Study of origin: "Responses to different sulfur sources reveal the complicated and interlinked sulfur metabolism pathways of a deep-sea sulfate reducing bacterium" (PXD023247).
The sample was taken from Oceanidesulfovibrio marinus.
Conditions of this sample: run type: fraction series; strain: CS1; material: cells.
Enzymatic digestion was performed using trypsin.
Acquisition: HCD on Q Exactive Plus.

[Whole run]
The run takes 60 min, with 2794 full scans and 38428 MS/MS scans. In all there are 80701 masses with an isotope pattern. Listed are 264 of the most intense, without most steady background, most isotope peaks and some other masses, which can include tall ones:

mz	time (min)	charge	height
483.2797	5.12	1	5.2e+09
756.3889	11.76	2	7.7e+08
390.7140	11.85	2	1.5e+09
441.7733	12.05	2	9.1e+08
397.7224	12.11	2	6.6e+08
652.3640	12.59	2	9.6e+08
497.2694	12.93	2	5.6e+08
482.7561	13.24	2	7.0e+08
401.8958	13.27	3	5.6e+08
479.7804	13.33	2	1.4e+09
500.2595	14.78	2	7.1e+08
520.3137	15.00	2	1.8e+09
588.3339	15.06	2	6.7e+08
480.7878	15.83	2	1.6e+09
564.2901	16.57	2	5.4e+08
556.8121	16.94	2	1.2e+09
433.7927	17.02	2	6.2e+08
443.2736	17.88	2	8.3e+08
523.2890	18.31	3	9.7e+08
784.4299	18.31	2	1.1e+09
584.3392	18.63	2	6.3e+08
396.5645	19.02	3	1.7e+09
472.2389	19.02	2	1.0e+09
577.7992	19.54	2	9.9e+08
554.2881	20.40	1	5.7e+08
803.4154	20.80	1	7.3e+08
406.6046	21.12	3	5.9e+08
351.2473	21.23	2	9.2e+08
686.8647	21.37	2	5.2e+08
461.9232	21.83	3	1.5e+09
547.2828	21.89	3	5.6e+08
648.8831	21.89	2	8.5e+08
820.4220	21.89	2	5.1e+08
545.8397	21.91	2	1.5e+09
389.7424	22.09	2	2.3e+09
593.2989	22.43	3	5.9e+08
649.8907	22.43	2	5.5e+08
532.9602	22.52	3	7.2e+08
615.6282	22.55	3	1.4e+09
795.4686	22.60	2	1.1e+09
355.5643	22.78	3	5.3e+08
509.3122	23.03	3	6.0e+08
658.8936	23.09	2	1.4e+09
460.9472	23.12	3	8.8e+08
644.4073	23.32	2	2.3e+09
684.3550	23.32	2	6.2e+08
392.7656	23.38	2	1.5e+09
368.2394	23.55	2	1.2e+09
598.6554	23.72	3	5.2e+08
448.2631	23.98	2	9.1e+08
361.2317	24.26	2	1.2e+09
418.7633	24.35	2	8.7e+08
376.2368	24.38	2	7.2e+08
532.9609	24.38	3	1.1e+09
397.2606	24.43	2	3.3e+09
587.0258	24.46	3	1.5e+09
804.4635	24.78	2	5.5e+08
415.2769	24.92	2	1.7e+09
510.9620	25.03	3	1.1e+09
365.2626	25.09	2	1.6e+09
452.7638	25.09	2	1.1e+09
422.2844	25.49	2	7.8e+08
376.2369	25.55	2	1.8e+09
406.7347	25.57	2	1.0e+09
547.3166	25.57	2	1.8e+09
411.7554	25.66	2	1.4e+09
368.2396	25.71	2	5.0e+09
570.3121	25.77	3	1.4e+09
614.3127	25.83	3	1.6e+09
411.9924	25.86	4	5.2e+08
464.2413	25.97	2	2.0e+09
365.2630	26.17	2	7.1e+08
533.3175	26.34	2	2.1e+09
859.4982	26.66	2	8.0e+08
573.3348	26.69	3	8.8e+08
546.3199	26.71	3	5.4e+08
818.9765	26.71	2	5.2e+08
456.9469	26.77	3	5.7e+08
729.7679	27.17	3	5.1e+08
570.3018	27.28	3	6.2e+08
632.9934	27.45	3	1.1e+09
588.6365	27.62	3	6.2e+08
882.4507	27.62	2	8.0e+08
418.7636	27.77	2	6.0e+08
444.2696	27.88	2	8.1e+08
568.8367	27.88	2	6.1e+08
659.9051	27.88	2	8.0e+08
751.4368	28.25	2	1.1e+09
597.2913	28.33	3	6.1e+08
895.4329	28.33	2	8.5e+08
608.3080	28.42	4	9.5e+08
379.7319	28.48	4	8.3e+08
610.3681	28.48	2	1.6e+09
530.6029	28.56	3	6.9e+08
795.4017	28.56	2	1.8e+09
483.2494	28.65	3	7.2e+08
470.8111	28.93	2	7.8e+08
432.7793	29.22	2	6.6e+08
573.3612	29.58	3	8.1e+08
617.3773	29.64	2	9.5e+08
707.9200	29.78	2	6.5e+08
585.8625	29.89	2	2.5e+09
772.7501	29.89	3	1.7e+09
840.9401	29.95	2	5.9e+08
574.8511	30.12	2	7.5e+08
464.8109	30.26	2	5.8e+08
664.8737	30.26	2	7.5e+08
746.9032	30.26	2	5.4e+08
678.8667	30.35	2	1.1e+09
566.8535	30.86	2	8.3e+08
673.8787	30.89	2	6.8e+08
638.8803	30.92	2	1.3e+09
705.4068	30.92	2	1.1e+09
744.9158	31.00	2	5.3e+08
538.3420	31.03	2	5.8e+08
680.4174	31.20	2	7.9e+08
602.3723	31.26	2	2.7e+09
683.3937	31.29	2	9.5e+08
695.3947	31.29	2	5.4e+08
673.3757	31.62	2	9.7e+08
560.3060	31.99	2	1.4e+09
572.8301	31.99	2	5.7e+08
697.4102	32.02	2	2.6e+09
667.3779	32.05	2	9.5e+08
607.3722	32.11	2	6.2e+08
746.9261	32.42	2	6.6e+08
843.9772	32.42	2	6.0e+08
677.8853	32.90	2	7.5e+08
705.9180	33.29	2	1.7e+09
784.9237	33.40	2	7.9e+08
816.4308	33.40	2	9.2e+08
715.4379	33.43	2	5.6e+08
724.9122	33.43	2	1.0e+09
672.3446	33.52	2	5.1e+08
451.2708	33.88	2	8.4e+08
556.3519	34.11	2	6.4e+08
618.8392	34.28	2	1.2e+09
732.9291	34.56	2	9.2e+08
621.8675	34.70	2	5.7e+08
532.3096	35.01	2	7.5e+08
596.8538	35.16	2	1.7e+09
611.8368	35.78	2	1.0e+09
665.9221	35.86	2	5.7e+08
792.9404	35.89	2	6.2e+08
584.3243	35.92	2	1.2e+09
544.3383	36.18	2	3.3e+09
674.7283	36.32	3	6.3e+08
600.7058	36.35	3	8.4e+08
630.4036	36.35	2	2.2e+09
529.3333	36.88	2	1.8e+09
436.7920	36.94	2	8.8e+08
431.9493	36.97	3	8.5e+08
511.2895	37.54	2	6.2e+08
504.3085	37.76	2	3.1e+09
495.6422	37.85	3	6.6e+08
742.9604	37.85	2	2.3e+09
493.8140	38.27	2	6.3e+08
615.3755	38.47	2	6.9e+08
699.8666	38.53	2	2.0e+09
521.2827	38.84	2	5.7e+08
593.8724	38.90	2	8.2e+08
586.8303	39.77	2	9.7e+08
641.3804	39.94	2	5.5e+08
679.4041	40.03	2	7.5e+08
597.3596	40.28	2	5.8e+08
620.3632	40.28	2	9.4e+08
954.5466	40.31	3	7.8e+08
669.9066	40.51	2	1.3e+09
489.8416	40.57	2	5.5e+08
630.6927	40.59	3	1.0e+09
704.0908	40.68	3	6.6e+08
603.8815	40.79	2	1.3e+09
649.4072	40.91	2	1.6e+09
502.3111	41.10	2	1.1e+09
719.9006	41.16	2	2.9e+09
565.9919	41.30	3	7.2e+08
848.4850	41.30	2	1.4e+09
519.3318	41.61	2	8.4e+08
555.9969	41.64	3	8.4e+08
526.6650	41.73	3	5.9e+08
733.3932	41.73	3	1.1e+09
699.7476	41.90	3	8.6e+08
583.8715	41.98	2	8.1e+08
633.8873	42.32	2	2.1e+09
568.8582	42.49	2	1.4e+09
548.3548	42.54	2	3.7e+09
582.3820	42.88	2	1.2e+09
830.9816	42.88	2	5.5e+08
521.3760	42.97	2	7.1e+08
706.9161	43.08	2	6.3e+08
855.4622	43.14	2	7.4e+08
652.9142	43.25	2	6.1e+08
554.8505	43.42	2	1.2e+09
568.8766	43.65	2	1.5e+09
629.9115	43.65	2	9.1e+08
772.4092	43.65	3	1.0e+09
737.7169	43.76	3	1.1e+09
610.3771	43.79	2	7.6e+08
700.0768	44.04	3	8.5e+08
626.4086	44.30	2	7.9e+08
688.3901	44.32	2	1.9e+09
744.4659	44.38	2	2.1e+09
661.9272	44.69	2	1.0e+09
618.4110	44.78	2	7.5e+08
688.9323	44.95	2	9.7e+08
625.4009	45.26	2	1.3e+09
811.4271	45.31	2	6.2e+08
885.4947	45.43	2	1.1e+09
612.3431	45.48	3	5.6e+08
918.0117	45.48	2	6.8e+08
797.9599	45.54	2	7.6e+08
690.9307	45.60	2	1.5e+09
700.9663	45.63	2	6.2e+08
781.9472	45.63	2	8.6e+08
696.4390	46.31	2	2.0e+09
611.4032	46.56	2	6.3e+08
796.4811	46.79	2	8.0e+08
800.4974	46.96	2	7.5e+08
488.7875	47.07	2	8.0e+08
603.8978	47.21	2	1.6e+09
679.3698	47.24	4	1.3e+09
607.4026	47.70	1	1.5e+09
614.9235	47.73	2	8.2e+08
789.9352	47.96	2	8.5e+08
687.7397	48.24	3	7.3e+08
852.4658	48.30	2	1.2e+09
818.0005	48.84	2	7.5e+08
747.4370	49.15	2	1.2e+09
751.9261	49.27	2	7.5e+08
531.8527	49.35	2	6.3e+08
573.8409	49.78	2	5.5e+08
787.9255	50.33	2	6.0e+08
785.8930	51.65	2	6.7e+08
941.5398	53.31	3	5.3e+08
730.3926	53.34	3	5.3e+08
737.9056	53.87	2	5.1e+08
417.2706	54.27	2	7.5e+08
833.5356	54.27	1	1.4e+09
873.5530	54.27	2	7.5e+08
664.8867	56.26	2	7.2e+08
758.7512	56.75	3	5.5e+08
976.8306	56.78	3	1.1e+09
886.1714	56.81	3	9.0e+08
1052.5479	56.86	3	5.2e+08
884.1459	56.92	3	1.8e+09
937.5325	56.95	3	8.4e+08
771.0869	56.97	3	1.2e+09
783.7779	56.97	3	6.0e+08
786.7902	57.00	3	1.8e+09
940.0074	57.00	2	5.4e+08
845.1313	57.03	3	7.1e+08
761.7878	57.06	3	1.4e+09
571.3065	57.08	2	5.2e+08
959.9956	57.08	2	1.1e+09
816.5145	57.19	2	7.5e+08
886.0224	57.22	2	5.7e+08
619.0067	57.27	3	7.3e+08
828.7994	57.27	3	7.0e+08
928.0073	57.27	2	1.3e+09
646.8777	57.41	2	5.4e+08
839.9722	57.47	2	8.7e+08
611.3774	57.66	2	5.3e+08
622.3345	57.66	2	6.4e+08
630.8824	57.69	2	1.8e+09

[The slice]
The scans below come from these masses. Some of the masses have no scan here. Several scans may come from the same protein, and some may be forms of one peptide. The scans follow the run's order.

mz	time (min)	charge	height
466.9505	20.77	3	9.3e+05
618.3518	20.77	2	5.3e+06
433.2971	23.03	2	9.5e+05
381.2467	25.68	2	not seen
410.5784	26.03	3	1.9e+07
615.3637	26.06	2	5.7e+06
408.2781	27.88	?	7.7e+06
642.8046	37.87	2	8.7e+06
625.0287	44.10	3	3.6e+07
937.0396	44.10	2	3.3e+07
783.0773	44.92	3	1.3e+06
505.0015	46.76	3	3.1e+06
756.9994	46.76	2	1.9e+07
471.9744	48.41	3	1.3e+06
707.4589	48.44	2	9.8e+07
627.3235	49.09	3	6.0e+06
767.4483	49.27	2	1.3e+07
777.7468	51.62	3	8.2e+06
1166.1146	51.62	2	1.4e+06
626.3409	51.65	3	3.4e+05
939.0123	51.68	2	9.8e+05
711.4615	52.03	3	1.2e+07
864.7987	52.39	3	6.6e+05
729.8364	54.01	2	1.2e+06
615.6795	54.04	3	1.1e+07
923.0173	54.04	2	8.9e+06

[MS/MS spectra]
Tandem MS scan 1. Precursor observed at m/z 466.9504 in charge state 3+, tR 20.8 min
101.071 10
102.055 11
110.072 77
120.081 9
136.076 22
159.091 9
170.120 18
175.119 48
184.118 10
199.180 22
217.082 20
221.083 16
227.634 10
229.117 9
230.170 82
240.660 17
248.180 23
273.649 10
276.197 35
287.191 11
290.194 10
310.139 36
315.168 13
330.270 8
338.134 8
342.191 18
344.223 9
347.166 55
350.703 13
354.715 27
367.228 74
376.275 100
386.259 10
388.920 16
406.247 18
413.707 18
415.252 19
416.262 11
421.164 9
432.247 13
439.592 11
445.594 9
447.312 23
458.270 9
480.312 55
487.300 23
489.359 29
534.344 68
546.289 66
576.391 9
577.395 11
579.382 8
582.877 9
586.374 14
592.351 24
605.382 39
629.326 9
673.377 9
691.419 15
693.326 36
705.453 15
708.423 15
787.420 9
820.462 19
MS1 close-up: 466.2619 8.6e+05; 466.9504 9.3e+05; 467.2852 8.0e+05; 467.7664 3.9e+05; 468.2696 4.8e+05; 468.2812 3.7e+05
Interpretation: [+229.1629]-HLVEVK[+229.1629]ES
Estimated confidence: secure
Fragment assignments:
  102.06 imm(E)
  110.07 imm(H)
  184.12 b1^2
  217.08 y2-18
  230.17 cleaved tag
  240.66 b2^2
  290.19 b3^2
  354.72 b4^2
  367.23 b1
  480.31 b2
  579.38 b3
  582.88 b6^2
  586.37 internal-EVK[+229.1629]
  592.35 y3
  691.42 y4
  708.42 b4
  820.46 y5
Likely also present: [+229.1629]-AMNM[+15.9949]VASAK[+229.1629]/3 at m/z 466.26, with y1 376.28, b2 432.25, y2 447.31, y3 534.34, b3 546.29, y4 605.38, b4 693.33

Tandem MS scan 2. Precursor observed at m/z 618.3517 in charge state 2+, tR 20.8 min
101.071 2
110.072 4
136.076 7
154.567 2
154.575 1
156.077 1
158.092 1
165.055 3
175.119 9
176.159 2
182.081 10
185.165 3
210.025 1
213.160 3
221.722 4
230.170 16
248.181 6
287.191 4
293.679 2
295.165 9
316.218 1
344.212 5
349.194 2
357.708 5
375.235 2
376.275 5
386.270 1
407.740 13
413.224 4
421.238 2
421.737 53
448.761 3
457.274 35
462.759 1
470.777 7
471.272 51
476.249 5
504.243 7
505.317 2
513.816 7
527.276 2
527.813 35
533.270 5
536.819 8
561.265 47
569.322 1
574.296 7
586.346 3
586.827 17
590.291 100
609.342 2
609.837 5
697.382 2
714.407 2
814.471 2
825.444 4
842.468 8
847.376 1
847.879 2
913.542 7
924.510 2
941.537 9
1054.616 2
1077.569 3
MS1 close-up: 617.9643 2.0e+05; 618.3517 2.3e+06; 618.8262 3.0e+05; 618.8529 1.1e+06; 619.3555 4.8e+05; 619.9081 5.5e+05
Interpretation: [+229.1629]-RAEQQVLY
Estimated confidence: secure
Fragment assignments:
  101.07 imm(Q)
  136.08 imm(Y)
  182.08 y1
  230.17 cleaved tag
  295.17 y2
  349.19 b4-17^2
  357.71 b4^2
  386.27 b1
  413.22 b5-17^2
  421.74 b5^2
  462.76 b6-17^2
  471.27 b6^2
  527.81 b7^2
  569.32 b3-17
  586.35 b3
  609.34 parent-18^2
  609.84 parent-17^2
  697.38 b4-17
  714.41 b4
  814.47 a5
  825.44 b5-17
  842.47 b5
  913.54 a6
  924.51 b6-17
  941.54 b6
  1054.62 b7

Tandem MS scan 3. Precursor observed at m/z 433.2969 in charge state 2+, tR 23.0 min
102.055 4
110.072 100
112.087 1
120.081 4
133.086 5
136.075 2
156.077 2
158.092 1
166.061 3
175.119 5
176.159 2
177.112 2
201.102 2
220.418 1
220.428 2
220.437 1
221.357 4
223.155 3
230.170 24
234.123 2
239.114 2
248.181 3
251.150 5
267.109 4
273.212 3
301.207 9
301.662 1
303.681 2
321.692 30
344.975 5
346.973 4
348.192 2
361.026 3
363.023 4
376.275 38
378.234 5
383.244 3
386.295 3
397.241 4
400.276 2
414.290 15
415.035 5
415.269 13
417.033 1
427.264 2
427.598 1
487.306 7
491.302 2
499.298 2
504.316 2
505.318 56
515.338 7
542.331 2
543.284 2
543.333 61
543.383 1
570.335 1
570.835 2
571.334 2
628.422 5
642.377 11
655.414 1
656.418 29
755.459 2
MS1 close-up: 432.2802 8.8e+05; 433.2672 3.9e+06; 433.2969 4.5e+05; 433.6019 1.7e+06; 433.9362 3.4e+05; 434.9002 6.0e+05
Interpretation: unknown

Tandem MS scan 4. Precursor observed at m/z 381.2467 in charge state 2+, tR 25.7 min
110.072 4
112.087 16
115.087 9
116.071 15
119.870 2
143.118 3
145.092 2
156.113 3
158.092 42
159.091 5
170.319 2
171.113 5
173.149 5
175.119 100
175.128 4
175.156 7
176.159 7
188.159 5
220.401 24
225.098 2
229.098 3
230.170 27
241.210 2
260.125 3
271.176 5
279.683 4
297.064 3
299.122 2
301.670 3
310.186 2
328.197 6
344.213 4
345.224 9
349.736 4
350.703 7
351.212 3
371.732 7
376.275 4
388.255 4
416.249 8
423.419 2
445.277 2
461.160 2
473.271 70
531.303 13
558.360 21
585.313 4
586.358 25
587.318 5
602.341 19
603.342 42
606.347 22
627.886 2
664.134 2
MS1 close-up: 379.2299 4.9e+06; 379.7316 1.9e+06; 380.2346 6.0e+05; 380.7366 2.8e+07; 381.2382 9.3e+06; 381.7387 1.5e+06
Interpretation: no peptide assigned

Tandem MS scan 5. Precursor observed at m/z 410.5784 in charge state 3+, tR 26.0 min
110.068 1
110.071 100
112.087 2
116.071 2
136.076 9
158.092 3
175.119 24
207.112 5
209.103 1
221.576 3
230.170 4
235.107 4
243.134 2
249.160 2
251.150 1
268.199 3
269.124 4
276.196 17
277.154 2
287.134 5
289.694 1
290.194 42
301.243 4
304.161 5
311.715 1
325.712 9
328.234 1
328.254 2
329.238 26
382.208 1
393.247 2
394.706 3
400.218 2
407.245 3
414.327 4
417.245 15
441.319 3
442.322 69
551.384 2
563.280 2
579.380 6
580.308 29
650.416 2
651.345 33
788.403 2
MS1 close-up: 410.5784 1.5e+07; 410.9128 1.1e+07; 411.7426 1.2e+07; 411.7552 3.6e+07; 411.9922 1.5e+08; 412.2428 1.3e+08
Interpretation: [+229.1629]-VLHAYLER
Estimated confidence: secure
Fragment assignments:
  110.07 imm(H)
  112.09 imm(R-17)
  136.08 imm(Y)
  158.09 y1-17
  175.12 y1
  207.11 internal-AY-28
  209.10 internal-HA
  230.17 cleaved tag
  235.11 internal-AY
  243.13 internal-LE
  249.16 internal-YL-28
  251.15 internal-LH
  277.15 internal-YL
  287.13 y2-17
  290.19 b3^2
  301.24 a1
  304.16 y2
  325.71 b4^2
  329.24 b1
  394.71 y6^2
  400.22 y3-17
  407.25 b5^2
  414.33 a2
  417.25 y3
  442.32 b2
  551.38 a3
  563.28 y4-17
  579.38 b3
  580.31 y4
  650.42 b4
  651.35 y5
  788.40 y6

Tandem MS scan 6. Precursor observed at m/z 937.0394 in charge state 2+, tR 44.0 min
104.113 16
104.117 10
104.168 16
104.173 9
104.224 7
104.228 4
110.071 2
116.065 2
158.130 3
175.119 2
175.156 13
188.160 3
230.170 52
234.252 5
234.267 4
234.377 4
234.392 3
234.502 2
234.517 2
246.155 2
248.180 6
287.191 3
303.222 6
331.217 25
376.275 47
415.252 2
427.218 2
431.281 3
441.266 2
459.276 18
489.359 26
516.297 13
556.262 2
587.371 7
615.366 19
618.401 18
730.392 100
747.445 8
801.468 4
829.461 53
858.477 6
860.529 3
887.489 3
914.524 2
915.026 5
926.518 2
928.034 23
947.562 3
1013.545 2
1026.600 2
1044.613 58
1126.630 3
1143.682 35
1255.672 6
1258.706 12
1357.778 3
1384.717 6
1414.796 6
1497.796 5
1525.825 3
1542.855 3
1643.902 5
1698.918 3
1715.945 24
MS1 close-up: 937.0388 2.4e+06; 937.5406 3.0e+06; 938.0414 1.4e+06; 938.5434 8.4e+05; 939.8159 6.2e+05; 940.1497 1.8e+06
Interpretation: [+229.1629]-TQGVDVPSLEELK[+229.1629]
Estimated confidence: secure
Fragment assignments:
  230.17 cleaved tag
  303.22 a1
  331.22 b1
  376.28 y1
  427.22 internal-PSLE
  431.28 a2
  441.27 b2-18
  459.28 b2
  489.36 y2
  516.30 b3
  556.26 internal-PSLEE
  587.37 a4
  615.37 b4
  618.40 y3
  730.39 b5
  747.45 y4
  801.47 a6
  829.46 b6
  860.53 y5
  926.52 b7
  928.03 parent-18^2
  947.56 y6
  1013.55 b8
  1026.60 y7-18
  1044.61 y7
  1126.63 b9
  1143.68 y8
  1255.67 b10
  1258.71 y9
  1357.78 y10
  1384.72 b11
  1414.80 y11
  1497.80 b12
  1525.83 y12-17
  1542.86 y12

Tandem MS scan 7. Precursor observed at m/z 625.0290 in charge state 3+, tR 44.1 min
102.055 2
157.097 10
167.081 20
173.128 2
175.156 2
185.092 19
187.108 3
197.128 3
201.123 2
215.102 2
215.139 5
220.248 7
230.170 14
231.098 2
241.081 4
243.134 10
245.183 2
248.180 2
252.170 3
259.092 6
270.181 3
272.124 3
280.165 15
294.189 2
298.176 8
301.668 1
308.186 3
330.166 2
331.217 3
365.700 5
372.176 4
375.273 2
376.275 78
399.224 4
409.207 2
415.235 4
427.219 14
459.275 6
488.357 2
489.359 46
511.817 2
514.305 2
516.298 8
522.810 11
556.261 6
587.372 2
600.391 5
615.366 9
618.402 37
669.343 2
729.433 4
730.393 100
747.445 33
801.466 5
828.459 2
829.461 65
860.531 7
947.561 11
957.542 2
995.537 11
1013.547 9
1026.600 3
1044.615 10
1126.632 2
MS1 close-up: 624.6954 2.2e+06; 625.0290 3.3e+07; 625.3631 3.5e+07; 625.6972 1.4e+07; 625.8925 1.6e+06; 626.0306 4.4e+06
The same neutral mass as scan 6, in a different charge state and at about the same time. Shared peaks include scan 6's b9, y1, y2, y3, y4, y5, y6 and y7.
Interpretation: [+229.1629]-TQGVDVPSLEELK[+229.1629]
Estimated confidence: secure
Fragment assignments:
  102.06 imm(E)
  157.10 internal-GV
  167.08 internal-PS-18
  173.13 internal-SL-28
  185.09 internal-PS
  187.11 internal-VD-28
  197.13 internal-VP
  201.12 internal-SL
  215.10 internal-VD
  215.14 internal-LE-28
  230.17 cleaved tag
  231.10 internal-EE-28
  241.08 internal-EE-18
  243.13 internal-LE
  245.18 y2^2
  259.09 internal-EE
  272.12 internal-GVD
  280.17 internal-PSL-18
  298.18 internal-PSL
  330.17 internal-SLE
  331.22 b1
  372.18 internal-LEE
  376.28 y1
  427.22 internal-PSLE
  459.28 b2
  489.36 y2
  516.30 b3
  522.81 y7^2
  556.26 internal-PSLEE
  587.37 a4
  600.39 y3-18
  615.37 b4
  618.40 y3
  669.34 internal-PSLEEL
  729.43 y4-18
  730.39 b5
  747.45 y4
  801.47 a6
  829.46 b6
  860.53 y5
  947.56 y6
  995.54 b8-18
  1013.55 b8
  1026.60 y7-18
  1044.62 y7
  1126.63 b9

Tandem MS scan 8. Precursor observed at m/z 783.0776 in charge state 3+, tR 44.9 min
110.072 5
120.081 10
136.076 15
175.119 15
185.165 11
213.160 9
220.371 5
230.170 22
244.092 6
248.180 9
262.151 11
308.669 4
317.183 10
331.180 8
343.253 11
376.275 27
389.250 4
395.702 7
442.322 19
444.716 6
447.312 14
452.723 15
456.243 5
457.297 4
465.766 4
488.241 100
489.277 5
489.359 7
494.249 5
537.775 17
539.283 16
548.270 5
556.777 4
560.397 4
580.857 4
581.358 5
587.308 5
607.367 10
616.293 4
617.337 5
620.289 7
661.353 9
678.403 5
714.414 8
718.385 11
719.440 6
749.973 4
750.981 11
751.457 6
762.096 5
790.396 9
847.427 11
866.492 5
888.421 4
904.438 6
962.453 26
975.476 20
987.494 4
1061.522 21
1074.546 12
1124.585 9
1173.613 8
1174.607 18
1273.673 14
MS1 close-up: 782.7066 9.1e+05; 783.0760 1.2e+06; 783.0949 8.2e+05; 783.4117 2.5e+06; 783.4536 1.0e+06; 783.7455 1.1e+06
Interpretation: [+229.1629]-GM[+15.9949]NIENAVVIVDETQNLSR
Estimated confidence: secure
Fragment assignments:
  175.12 y1
  230.17 cleaved tag
  262.15 y2
  489.28 y4
  548.27 b3
  617.34 y5
  661.35 b4
  718.39 y6
  790.40 b5
  847.43 y7
  904.44 b6
  962.45 y8
  975.48 b7
  1061.52 y9
  1074.55 b8
  1173.61 b9
  1174.61 y10
  1273.67 y11

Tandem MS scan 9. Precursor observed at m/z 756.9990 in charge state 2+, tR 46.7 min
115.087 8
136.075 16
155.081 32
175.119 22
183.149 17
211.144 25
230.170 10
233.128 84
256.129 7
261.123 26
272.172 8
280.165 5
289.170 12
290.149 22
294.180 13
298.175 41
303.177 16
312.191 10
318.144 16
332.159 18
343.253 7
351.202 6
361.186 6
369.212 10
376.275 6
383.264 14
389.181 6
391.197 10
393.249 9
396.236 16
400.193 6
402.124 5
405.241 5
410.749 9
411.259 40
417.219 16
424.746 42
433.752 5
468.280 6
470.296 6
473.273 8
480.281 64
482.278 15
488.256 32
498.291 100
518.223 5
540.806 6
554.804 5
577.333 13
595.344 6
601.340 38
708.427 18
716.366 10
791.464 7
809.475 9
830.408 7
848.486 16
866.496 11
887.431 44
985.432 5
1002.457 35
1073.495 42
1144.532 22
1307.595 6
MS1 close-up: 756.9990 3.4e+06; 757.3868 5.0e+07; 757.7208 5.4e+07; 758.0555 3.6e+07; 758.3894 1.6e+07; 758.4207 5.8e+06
Interpretation: [+229.1629]-ILQLQAGLAK[+229.1629]
Estimated confidence: uncertain
Fragment assignments:
  230.17 cleaved tag
  343.25 b1
  376.28 y1

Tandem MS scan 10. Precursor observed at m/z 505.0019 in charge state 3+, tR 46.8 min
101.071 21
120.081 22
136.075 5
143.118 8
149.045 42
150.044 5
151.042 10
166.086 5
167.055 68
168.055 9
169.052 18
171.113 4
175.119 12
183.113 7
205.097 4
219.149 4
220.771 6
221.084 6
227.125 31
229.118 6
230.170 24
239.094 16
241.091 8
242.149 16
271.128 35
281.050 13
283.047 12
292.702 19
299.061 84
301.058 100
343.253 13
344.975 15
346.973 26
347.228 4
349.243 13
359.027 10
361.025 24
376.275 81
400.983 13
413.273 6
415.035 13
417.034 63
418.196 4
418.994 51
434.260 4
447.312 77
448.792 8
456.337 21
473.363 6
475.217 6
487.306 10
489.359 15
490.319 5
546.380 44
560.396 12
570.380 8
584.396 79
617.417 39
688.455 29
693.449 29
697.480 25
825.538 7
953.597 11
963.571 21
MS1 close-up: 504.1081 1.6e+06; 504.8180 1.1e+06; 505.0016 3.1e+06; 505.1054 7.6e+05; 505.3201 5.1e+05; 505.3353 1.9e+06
Interpretation: [+229.1629]-ILQLQAGLAK[+229.1629]
Estimated confidence: secure
Fragment assignments:
  101.07 imm(Q)
  230.17 cleaved tag
  242.15 internal-AGL
  343.25 b1
  376.28 y1
  447.31 y2
  456.34 b2
  560.40 y3
  584.40 b3
  617.42 y4
  688.46 y5
  697.48 b4
  825.54 b5
  953.60 b7

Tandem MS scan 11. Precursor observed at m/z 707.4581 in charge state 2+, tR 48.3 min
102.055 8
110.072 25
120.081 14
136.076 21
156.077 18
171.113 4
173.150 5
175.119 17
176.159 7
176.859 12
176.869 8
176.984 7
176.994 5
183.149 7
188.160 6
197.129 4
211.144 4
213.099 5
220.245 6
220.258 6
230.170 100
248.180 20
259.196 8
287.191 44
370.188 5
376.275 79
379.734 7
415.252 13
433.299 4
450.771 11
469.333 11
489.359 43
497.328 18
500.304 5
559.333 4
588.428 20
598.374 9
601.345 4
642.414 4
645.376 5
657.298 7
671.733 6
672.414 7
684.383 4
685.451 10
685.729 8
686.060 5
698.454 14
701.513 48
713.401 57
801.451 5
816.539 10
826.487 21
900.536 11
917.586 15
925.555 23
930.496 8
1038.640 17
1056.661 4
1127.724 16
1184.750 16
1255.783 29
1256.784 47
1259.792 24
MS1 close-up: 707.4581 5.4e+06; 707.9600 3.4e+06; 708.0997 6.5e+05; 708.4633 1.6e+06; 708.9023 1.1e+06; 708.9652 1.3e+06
Interpretation: [+229.1629]-GPITDLVLK[+229.1629]
Estimated confidence: secure
Fragment assignments:
  183.15 internal-PI-28
  211.14 internal-PI
  230.17 cleaved tag
  259.20 a1
  287.19 b1
  376.28 y1
  469.33 a3
  489.36 y2
  497.33 b3
  588.43 y3
  598.37 b4
  698.45 parent-18^2
  701.51 y4
  713.40 b5
  816.54 y5
  826.49 b6
  917.59 y6
  925.56 b7
  1038.64 b8
  1127.72 y8

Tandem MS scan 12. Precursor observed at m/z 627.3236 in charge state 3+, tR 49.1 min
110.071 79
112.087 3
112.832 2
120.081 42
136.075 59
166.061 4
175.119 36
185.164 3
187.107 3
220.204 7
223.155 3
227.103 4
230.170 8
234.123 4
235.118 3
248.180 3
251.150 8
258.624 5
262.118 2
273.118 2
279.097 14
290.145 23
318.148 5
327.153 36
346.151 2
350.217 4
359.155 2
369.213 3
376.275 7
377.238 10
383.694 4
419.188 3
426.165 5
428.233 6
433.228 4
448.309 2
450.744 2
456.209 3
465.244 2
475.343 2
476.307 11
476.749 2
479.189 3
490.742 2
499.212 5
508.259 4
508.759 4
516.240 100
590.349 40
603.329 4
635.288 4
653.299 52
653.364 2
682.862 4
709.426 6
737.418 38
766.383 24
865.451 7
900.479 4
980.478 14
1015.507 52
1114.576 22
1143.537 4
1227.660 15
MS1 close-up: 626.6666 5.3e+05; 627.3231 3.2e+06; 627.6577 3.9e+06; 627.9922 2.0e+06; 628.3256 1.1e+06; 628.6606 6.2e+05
Interpretation: [+229.1629]-FVNFYDVIHPEDR
Estimated confidence: secure
Fragment assignments:
  110.07 imm(H)
  112.09 imm(R-17)
  120.08 imm(F)
  136.08 imm(Y)
  175.12 y1
  223.16 internal-IH-28
  227.10 internal-PE
  230.17 cleaved tag
  234.12 internal-NF-28
  235.12 internal-HP
  251.15 internal-IH
  258.62 y4^2
  262.12 internal-NF
  273.12 y2-17
  279.10 internal-YD
  290.15 y2
  318.15 y5-18^2
  327.15 y5^2
  350.22 internal-VIH
  377.24 b1
  383.69 y6^2
  419.19 y3
  426.17 internal-FYD
  433.23 y7^2
  448.31 a2
  465.24 internal-DVIH
  476.31 b2
  479.19 internal-HPED
  490.74 y8^2
  499.21 y4-17
  516.24 y4
  590.35 b3
  635.29 y5-18
  653.30 y5
  682.86 b9^2
  709.43 a4
  737.42 b4
  766.38 y6
  865.45 y7
  900.48 b5
  980.48 y8
  1015.51 b6
  1114.58 b7
  1143.54 y9
  1227.66 b8

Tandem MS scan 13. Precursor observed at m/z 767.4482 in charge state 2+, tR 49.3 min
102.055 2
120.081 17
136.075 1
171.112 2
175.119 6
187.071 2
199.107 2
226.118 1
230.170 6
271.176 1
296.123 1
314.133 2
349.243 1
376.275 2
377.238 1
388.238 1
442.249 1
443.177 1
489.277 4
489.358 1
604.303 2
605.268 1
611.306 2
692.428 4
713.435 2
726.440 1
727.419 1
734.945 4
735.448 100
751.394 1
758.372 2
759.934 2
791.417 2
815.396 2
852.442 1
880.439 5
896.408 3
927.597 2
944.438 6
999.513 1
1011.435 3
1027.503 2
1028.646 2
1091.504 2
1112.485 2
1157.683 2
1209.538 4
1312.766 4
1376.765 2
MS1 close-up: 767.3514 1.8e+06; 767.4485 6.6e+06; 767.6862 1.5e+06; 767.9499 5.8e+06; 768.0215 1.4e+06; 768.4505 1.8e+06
Interpretation: [+229.1629]-M[+15.9949]ETALIQTILR
Estimated confidence: probable
Fragment assignments:
  102.06 imm(E)
  175.12 y1
  230.17 cleaved tag
  271.18 y2-17
  442.25 b2-64
  727.42 b5-64
  735.45 parent-64^2
  791.42 b5
  927.60 y8
  1028.65 y9
  1157.68 y10

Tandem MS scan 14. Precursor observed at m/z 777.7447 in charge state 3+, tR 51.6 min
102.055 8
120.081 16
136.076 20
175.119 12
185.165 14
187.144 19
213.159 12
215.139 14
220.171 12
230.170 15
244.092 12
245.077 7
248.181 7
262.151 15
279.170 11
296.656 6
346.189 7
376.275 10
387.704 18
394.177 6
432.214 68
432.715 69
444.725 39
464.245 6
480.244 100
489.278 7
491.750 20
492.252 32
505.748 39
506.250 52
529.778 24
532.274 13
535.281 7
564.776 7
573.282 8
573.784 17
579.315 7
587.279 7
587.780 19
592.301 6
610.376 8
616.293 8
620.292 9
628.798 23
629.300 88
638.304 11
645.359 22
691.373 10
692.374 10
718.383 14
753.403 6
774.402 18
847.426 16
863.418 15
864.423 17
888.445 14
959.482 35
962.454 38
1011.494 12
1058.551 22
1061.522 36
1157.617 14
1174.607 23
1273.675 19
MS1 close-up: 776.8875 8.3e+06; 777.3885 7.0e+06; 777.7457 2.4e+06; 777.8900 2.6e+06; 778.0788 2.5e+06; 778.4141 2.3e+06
Against scan 8, this peptide measures about 16.00 Da lighter. The peaks in common include that scan's y2, y4, y6, y7, y8, y9, y10 and y11. Moved by the same mass: scan 8's b3 to 532.27, b4 to 645.36, b5 to 774.40, b6 to 888.45, b7 to 959.48.
Interpretation: [+229.1629]-GMNIENAVVIVDETQNLSR
Estimated confidence: secure
Fragment assignments:
  102.06 imm(E)
  175.12 y1
  230.17 cleaved tag
  262.15 y2
  489.28 y4
  532.27 b3
  645.36 b4
  718.38 y6
  774.40 b5
  847.43 y7
  888.45 b6
  959.48 b7
  962.45 y8
  1058.55 b8
  1061.52 y9
  1157.62 b9
  1174.61 y10
  1273.68 y11

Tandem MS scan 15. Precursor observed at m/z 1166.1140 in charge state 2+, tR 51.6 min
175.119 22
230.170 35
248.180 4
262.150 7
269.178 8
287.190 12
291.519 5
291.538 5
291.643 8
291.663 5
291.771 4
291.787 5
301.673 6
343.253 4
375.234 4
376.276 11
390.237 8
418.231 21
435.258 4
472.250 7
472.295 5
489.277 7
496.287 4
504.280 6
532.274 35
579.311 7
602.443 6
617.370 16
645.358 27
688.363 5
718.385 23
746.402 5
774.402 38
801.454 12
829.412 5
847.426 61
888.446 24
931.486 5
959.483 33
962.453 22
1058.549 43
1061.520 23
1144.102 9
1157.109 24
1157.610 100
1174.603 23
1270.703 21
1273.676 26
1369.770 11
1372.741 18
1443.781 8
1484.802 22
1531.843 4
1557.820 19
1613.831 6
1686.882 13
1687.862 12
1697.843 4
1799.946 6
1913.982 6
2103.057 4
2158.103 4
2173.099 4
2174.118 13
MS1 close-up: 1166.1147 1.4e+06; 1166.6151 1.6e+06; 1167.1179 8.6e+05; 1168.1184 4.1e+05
Same neutral mass as scan 14, at another charge and at about the same time. Shared peaks include scan 14's y2, y4, y6, y7, y8, y9, y10 and y11.
Interpretation: [+229.1629]-GMNIENAVVIVDETQNLSR
Estimated confidence: secure
Fragment assignments:
  175.12 y1
  230.17 cleaved tag
  262.15 y2
  287.19 b1
  375.23 y3
  390.24 a2
  418.23 b2
  472.25 y4-17
  489.28 y4
  504.28 a3
  532.27 b3
  645.36 b4
  718.39 y6
  746.40 a5
  774.40 b5
  829.41 y7-18
  847.43 y7
  888.45 b6
  931.49 a7
  959.48 b7
  962.45 y8
  1058.55 b8
  1061.52 y9
  1157.11 parent-18^2
  1157.61 b9
  1174.60 y10
  1270.70 b10
  1273.68 y11
  1369.77 b11
  1372.74 y12
  1443.78 y13
  1484.80 b12
  1557.82 y14
  1613.83 b13
  1799.95 y16
  1913.98 y17

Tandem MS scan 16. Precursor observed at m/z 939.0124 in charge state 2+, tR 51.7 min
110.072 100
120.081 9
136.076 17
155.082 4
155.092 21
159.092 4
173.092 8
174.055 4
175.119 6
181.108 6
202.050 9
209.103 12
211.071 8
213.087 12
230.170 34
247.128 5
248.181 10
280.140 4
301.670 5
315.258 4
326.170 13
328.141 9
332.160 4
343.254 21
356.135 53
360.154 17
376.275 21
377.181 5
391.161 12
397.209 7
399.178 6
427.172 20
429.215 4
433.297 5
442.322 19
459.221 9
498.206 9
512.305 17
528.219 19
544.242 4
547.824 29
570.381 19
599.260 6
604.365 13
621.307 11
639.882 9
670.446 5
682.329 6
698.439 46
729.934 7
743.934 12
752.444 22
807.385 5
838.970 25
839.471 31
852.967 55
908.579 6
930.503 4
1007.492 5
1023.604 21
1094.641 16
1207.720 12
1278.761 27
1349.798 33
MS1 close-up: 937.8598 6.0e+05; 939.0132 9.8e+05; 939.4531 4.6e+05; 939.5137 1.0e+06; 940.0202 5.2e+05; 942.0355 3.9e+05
Interpretation: [+229.1629]-LVQQPLDALAAHW[+31.9898]PG
Estimated confidence: probable
Fragment assignments:
  110.07 imm(H)
  155.08 y2-18
  159.09 imm(W)
  173.09 y2
  181.11 internal-AH-28
  209.10 internal-AH
  230.17 cleaved tag
  280.14 internal-AAH
  315.26 a1
  326.17 internal-PLD
  328.14 internal-HW[+31.9898]-28
  343.25 b1
  356.14 internal-HW[+31.9898]
  391.16 y3
  397.21 internal-PLDA
  427.17 internal-AHW[+31.9898]
  442.32 b2
  498.21 internal-AAHW[+31.9898]
  528.22 y4
  570.38 b3
  599.26 y5
  670.45 a4
  698.44 b4
  743.93 b12^2
  852.97 b13^2
  908.58 b6
  930.50 parent-17^2
  1023.60 b7
  1094.64 b8
  1207.72 b9
  1278.76 b10
  1349.80 b11

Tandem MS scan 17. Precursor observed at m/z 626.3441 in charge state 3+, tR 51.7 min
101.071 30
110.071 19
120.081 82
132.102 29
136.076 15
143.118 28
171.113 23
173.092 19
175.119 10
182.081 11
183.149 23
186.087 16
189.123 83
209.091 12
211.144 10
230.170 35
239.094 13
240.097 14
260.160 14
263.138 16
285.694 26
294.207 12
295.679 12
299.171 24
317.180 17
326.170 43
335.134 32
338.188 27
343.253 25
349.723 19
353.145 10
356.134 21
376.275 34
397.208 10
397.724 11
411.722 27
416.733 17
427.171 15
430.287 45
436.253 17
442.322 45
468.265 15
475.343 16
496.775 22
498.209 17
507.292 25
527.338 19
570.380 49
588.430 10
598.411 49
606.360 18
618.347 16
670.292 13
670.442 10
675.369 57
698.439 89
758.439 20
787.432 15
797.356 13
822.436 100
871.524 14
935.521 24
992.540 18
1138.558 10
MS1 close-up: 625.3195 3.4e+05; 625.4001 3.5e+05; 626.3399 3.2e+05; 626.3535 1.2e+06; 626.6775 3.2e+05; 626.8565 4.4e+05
Interpretation: [+229.1629]-LVQQPLDALAAHW[+31.9898]PG
Estimated confidence: outside chance
Fragment assignments:
  101.07 imm(Q)
  110.07 imm(H)
  173.09 y2
  230.17 cleaved tag
  343.25 b1
  442.32 b2
  570.38 b3
  670.29 y6
  670.44 a4
  698.44 b4

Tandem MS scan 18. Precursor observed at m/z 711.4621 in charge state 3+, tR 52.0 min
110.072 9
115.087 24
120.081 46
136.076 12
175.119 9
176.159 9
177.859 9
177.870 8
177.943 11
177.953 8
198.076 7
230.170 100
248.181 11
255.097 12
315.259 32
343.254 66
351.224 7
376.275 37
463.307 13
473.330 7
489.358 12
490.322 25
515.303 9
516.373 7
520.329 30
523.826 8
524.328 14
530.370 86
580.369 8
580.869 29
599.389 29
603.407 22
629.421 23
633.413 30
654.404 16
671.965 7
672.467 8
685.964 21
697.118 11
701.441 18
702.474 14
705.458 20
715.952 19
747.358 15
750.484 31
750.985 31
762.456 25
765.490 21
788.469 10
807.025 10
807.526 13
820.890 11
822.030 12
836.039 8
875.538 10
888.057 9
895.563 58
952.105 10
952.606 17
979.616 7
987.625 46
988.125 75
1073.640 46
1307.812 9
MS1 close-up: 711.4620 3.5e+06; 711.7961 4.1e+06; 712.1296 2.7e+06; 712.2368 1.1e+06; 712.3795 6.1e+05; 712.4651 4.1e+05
Interpretation: [+229.1629]-IFIVK[+229.1629]PTIELGSK[+229.1629]
Estimated confidence: secure
Fragment assignments:
  120.08 imm(F)
  230.17 cleaved tag
  315.26 a1
  343.25 b1
  376.28 y1
  463.31 y2
  490.32 b2
  520.33 y3
  530.37 b5^2
  603.41 b3
  629.42 b7^2
  633.41 y4
  685.96 b8^2
  702.47 b4
  705.46 parent-18^3
  715.95 y9^2
  750.48 b9^2
  750.99 b9^2 M+1
  762.46 y5
  765.49 y10^2
  807.03 b10^2
  807.53 b10^2 M+1
  822.03 y11^2
  875.54 y6
  895.56 y12^2
  1073.64 y8

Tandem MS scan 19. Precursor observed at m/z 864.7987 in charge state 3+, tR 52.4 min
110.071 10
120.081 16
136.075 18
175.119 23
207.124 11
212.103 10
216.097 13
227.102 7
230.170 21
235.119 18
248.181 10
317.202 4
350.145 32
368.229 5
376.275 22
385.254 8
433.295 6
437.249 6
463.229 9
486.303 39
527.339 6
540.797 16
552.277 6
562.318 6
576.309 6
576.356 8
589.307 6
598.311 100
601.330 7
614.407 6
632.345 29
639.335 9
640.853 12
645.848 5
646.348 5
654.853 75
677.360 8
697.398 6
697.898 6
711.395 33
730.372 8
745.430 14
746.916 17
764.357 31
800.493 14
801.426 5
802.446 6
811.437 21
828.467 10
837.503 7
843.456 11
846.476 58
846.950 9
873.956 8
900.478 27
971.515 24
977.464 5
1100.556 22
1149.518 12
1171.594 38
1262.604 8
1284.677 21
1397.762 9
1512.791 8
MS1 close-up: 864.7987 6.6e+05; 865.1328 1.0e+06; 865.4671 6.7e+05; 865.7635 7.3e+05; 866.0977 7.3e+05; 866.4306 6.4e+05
Interpretation: [+229.1629]-SISDLTPHDLLAEAGIEDTPLR
Estimated confidence: secure
Fragment assignments:
  110.07 imm(H)
  175.12 y1
  207.12 internal-PH-28
  230.17 cleaved tag
  235.12 internal-PH
  317.20 b1
  350.15 internal-PHD
  368.23 y3-17
  385.25 y3
  463.23 internal-PHDL
  486.30 y4
  540.80 b8^2
  576.31 internal-PHDLL
  589.31 b9-18^2
  598.31 b9^2
  601.33 y5
  632.35 b4
  645.85 b10-18^2
  646.35 b10-18^2 M+1
  654.85 b10^2
  711.40 b11^2
  730.37 y6
  745.43 b5
  746.92 b12^2
  811.44 b13^2
  828.47 b6-18
  843.46 y7
  846.48 b6
  846.95 b14^2
  873.96 y16^2
  900.48 y8
  971.52 y9
  1100.56 y10
  1171.59 y11
  1284.68 y12
  1397.76 y13
  1512.79 y14

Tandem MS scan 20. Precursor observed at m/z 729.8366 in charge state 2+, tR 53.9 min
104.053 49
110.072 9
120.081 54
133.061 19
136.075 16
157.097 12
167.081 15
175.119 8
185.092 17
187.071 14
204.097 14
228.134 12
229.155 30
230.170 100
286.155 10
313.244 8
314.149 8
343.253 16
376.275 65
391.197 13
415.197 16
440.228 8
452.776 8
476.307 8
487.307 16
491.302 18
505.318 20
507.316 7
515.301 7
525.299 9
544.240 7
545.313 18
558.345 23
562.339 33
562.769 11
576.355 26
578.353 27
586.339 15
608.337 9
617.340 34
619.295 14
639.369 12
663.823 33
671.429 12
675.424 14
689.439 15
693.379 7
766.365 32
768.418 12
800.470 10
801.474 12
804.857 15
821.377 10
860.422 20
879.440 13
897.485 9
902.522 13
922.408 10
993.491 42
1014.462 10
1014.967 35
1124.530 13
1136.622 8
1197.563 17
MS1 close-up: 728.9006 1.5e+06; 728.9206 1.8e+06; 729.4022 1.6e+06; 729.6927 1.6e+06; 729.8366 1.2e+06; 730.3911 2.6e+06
Interpretation: [+229.1629]-EMEFLNMMAN
Estimated confidence: secure
Fragment assignments:
  104.05 imm(M)
  120.08 imm(F)
  133.06 y1
  187.07 y2-17
  204.10 y2
  230.17 cleaved tag
  619.30 b3
  766.37 b4
  879.44 b5
  993.49 b6
  1124.53 b7

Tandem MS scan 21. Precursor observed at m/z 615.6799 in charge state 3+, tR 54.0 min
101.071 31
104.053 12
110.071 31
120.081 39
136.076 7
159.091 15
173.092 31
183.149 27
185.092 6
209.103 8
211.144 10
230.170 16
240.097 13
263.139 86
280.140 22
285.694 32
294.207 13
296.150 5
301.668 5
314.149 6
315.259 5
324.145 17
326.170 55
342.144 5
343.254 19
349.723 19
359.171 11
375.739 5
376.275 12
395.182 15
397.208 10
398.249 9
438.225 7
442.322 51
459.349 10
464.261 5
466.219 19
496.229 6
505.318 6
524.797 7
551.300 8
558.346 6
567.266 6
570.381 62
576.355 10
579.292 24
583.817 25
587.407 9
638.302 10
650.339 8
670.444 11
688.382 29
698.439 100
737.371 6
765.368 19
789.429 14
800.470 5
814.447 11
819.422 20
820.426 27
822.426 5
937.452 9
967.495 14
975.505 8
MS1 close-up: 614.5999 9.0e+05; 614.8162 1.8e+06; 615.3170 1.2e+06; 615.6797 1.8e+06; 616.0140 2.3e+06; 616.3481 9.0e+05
Against scan 16, the neutral mass is about 31.99 Da lighter. Recurring here: scan 16's b1, b2, b3, b4 and y2. Moved by the same mass: that scan's y3 to 359.17, y4 to 496.23, y5 to 567.27.
Interpretation: [+229.1629]-LVQQPLDALAAHWPG
Estimated confidence: secure
Fragment assignments:
  101.07 imm(Q)
  110.07 imm(H)
  159.09 imm(W)
  173.09 y2
  230.17 cleaved tag
  280.14 internal-AAH
  315.26 a1
  326.17 internal-PLD
  343.25 b1
  359.17 y3
  395.18 internal-AHW
  397.21 internal-PLDA
  442.32 b2
  466.22 internal-AAHW
  496.23 y4
  567.27 y5
  570.38 b3
  638.30 y6
  670.44 a4
  698.44 b4
  822.43 y8
  937.45 y9

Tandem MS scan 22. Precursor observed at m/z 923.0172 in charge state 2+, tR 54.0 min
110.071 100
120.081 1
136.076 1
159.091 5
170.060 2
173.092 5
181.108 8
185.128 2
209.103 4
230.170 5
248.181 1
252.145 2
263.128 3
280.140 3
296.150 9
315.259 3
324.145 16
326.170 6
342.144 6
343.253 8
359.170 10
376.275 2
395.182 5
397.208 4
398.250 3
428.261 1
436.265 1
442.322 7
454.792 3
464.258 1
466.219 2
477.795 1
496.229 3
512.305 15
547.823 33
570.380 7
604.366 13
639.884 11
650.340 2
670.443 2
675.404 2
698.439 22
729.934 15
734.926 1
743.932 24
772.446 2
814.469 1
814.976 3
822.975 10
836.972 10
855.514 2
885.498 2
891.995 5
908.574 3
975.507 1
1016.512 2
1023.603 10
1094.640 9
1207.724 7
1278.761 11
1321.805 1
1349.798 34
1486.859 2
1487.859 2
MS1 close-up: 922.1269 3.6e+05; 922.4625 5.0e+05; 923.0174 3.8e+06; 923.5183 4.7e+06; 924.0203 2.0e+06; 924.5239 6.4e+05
Same neutral mass as scan 21, at another charge and at about the same time. Shared peaks include scan 21's b1, b2, b3, b4, y2, y3 and y4.
Interpretation: [+229.1629]-LVQQPLDALAAHWPG
Estimated confidence: secure
Fragment assignments:
  110.07 imm(H)
  159.09 imm(W)
  173.09 y2
  181.11 internal-AH-28
  185.13 internal-AL
  209.10 internal-AH
  230.17 cleaved tag
  280.14 internal-AAH
  296.15 internal-HW-28
  315.26 a1
  324.15 internal-HW
  326.17 internal-PLD
  343.25 b1
  359.17 y3
  395.18 internal-AHW
  397.21 internal-PLDA
  442.32 b2
  466.22 internal-AAHW
  496.23 y4
  570.38 b3
  670.44 a4
  698.44 b4
  734.93 b12-18^2
  743.93 b12^2
  836.97 b13^2
  885.50 b14^2
  908.57 b6
  1023.60 b7
  1094.64 b8
  1207.72 b9
  1278.76 b10
  1321.81 a11
  1349.80 b11
  1486.86 b12
  1487.86 b12 M+1

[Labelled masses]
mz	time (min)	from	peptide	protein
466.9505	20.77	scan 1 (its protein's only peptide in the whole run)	[+229.1629]-HLVEVK[+229.1629]ES	rpmD (rests on one peptide)
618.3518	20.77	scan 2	[+229.1629]-RAEQQVLY	EAL domain-containing protein (A0ABX6NKX1)
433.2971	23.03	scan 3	not assigned	-
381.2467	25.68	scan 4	not assigned	-
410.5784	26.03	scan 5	[+229.1629]-VLHAYLER	EAL domain-containing protein (A0ABX6NKX1)
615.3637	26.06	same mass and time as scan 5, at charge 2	[+229.1629]-VLHAYLER	EAL domain-containing protein (A0ABX6NKX1)
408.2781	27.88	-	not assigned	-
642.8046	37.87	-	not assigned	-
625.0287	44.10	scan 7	[+229.1629]-TQGVDVPSLEELK[+229.1629]	Uncharacterized protein (A0ABX6NHF0)
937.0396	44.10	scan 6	[+229.1629]-TQGVDVPSLEELK[+229.1629]	Uncharacterized protein (A0ABX6NHF0)
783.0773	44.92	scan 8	[+229.1629]-GM[+15.9949]NIENAVVIVDETQNLSR	Phosphate starvation-inducible protein PhoH (A0A6P1ZCR4)
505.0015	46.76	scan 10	[+229.1629]-ILQLQAGLAK[+229.1629]	Phosphate starvation-inducible protein PhoH (A0A6P1ZCR4)
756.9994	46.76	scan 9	[+229.1629]-ILQLQAGLAK[+229.1629] (uncertain)	Phosphate starvation-inducible protein PhoH (A0A6P1ZCR4), if the peptide is right
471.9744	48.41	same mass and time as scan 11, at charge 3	[+229.1629]-GPITDLVLK[+229.1629]	Phosphate starvation-inducible protein PhoH (A0A6P1ZCR4)
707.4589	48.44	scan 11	[+229.1629]-GPITDLVLK[+229.1629]	Phosphate starvation-inducible protein PhoH (A0A6P1ZCR4)
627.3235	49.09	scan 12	[+229.1629]-FVNFYDVIHPEDR	EAL domain-containing protein (A0ABX6NKX1)
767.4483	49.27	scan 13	[+229.1629]-M[+15.9949]ETALIQTILR	Uncharacterized protein (A0ABX6NHF0)
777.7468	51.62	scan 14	[+229.1629]-GMNIENAVVIVDETQNLSR	Phosphate starvation-inducible protein PhoH (A0A6P1ZCR4)
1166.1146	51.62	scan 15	[+229.1629]-GMNIENAVVIVDETQNLSR	Phosphate starvation-inducible protein PhoH (A0A6P1ZCR4)
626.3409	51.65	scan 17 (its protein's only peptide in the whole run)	[+229.1629]-LVQQPLDALAAHW[+31.9898]PG (only a guess)	NADH-quinone oxidoreductase subunit M (A0ABX6NKV9), if the peptide is right (rests on one peptide)
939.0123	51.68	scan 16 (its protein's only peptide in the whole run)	[+229.1629]-LVQQPLDALAAHW[+31.9898]PG	NADH-quinone oxidoreductase subunit M (A0ABX6NKV9) (rests on one peptide)
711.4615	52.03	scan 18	[+229.1629]-IFIVK[+229.1629]PTIELGSK[+229.1629]	Phosphate starvation-inducible protein PhoH (A0A6P1ZCR4)
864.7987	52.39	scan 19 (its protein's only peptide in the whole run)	[+229.1629]-SISDLTPHDLLAEAGIEDTPLR	Transcriptional repressor (A0A6P1ZGG3) (rests on one peptide)
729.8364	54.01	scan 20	[+229.1629]-EMEFLNMMAN	EAL domain-containing protein (A0ABX6NKX1)
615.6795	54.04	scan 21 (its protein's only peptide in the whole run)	[+229.1629]-LVQQPLDALAAHWPG	NADH-quinone oxidoreductase subunit M (A0ABX6NKV9) (rests on one peptide)
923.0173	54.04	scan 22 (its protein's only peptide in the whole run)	[+229.1629]-LVQQPLDALAAHWPG	NADH-quinone oxidoreductase subunit M (A0ABX6NKV9) (rests on one peptide)

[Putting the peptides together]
- Scans 2, 5, 12 and 20: 4 peptides of EAL domain-containing protein (E8L03_16040, A0ABX6NKX1). These scans cover residues 62-69, 335-344, 406-418 and 478-485 of its 920 residues.
- Scans 6, 7 and 13: 2 peptides of Uncharacterized protein (E8L03_14525, A0ABX6NHF0). These scans cover residues 1-11 and 30-42 of its 70 residues.
- Scans 8, 10, 11, 14, 15 and 18: 4 peptides of Phosphate starvation-inducible protein PhoH (DQK91_19915, A0A6P1ZCR4). These scans cover residues 109-118, 232-244, 305-323 and 385-393 of its 396 residues. Scan 9 may belong here too.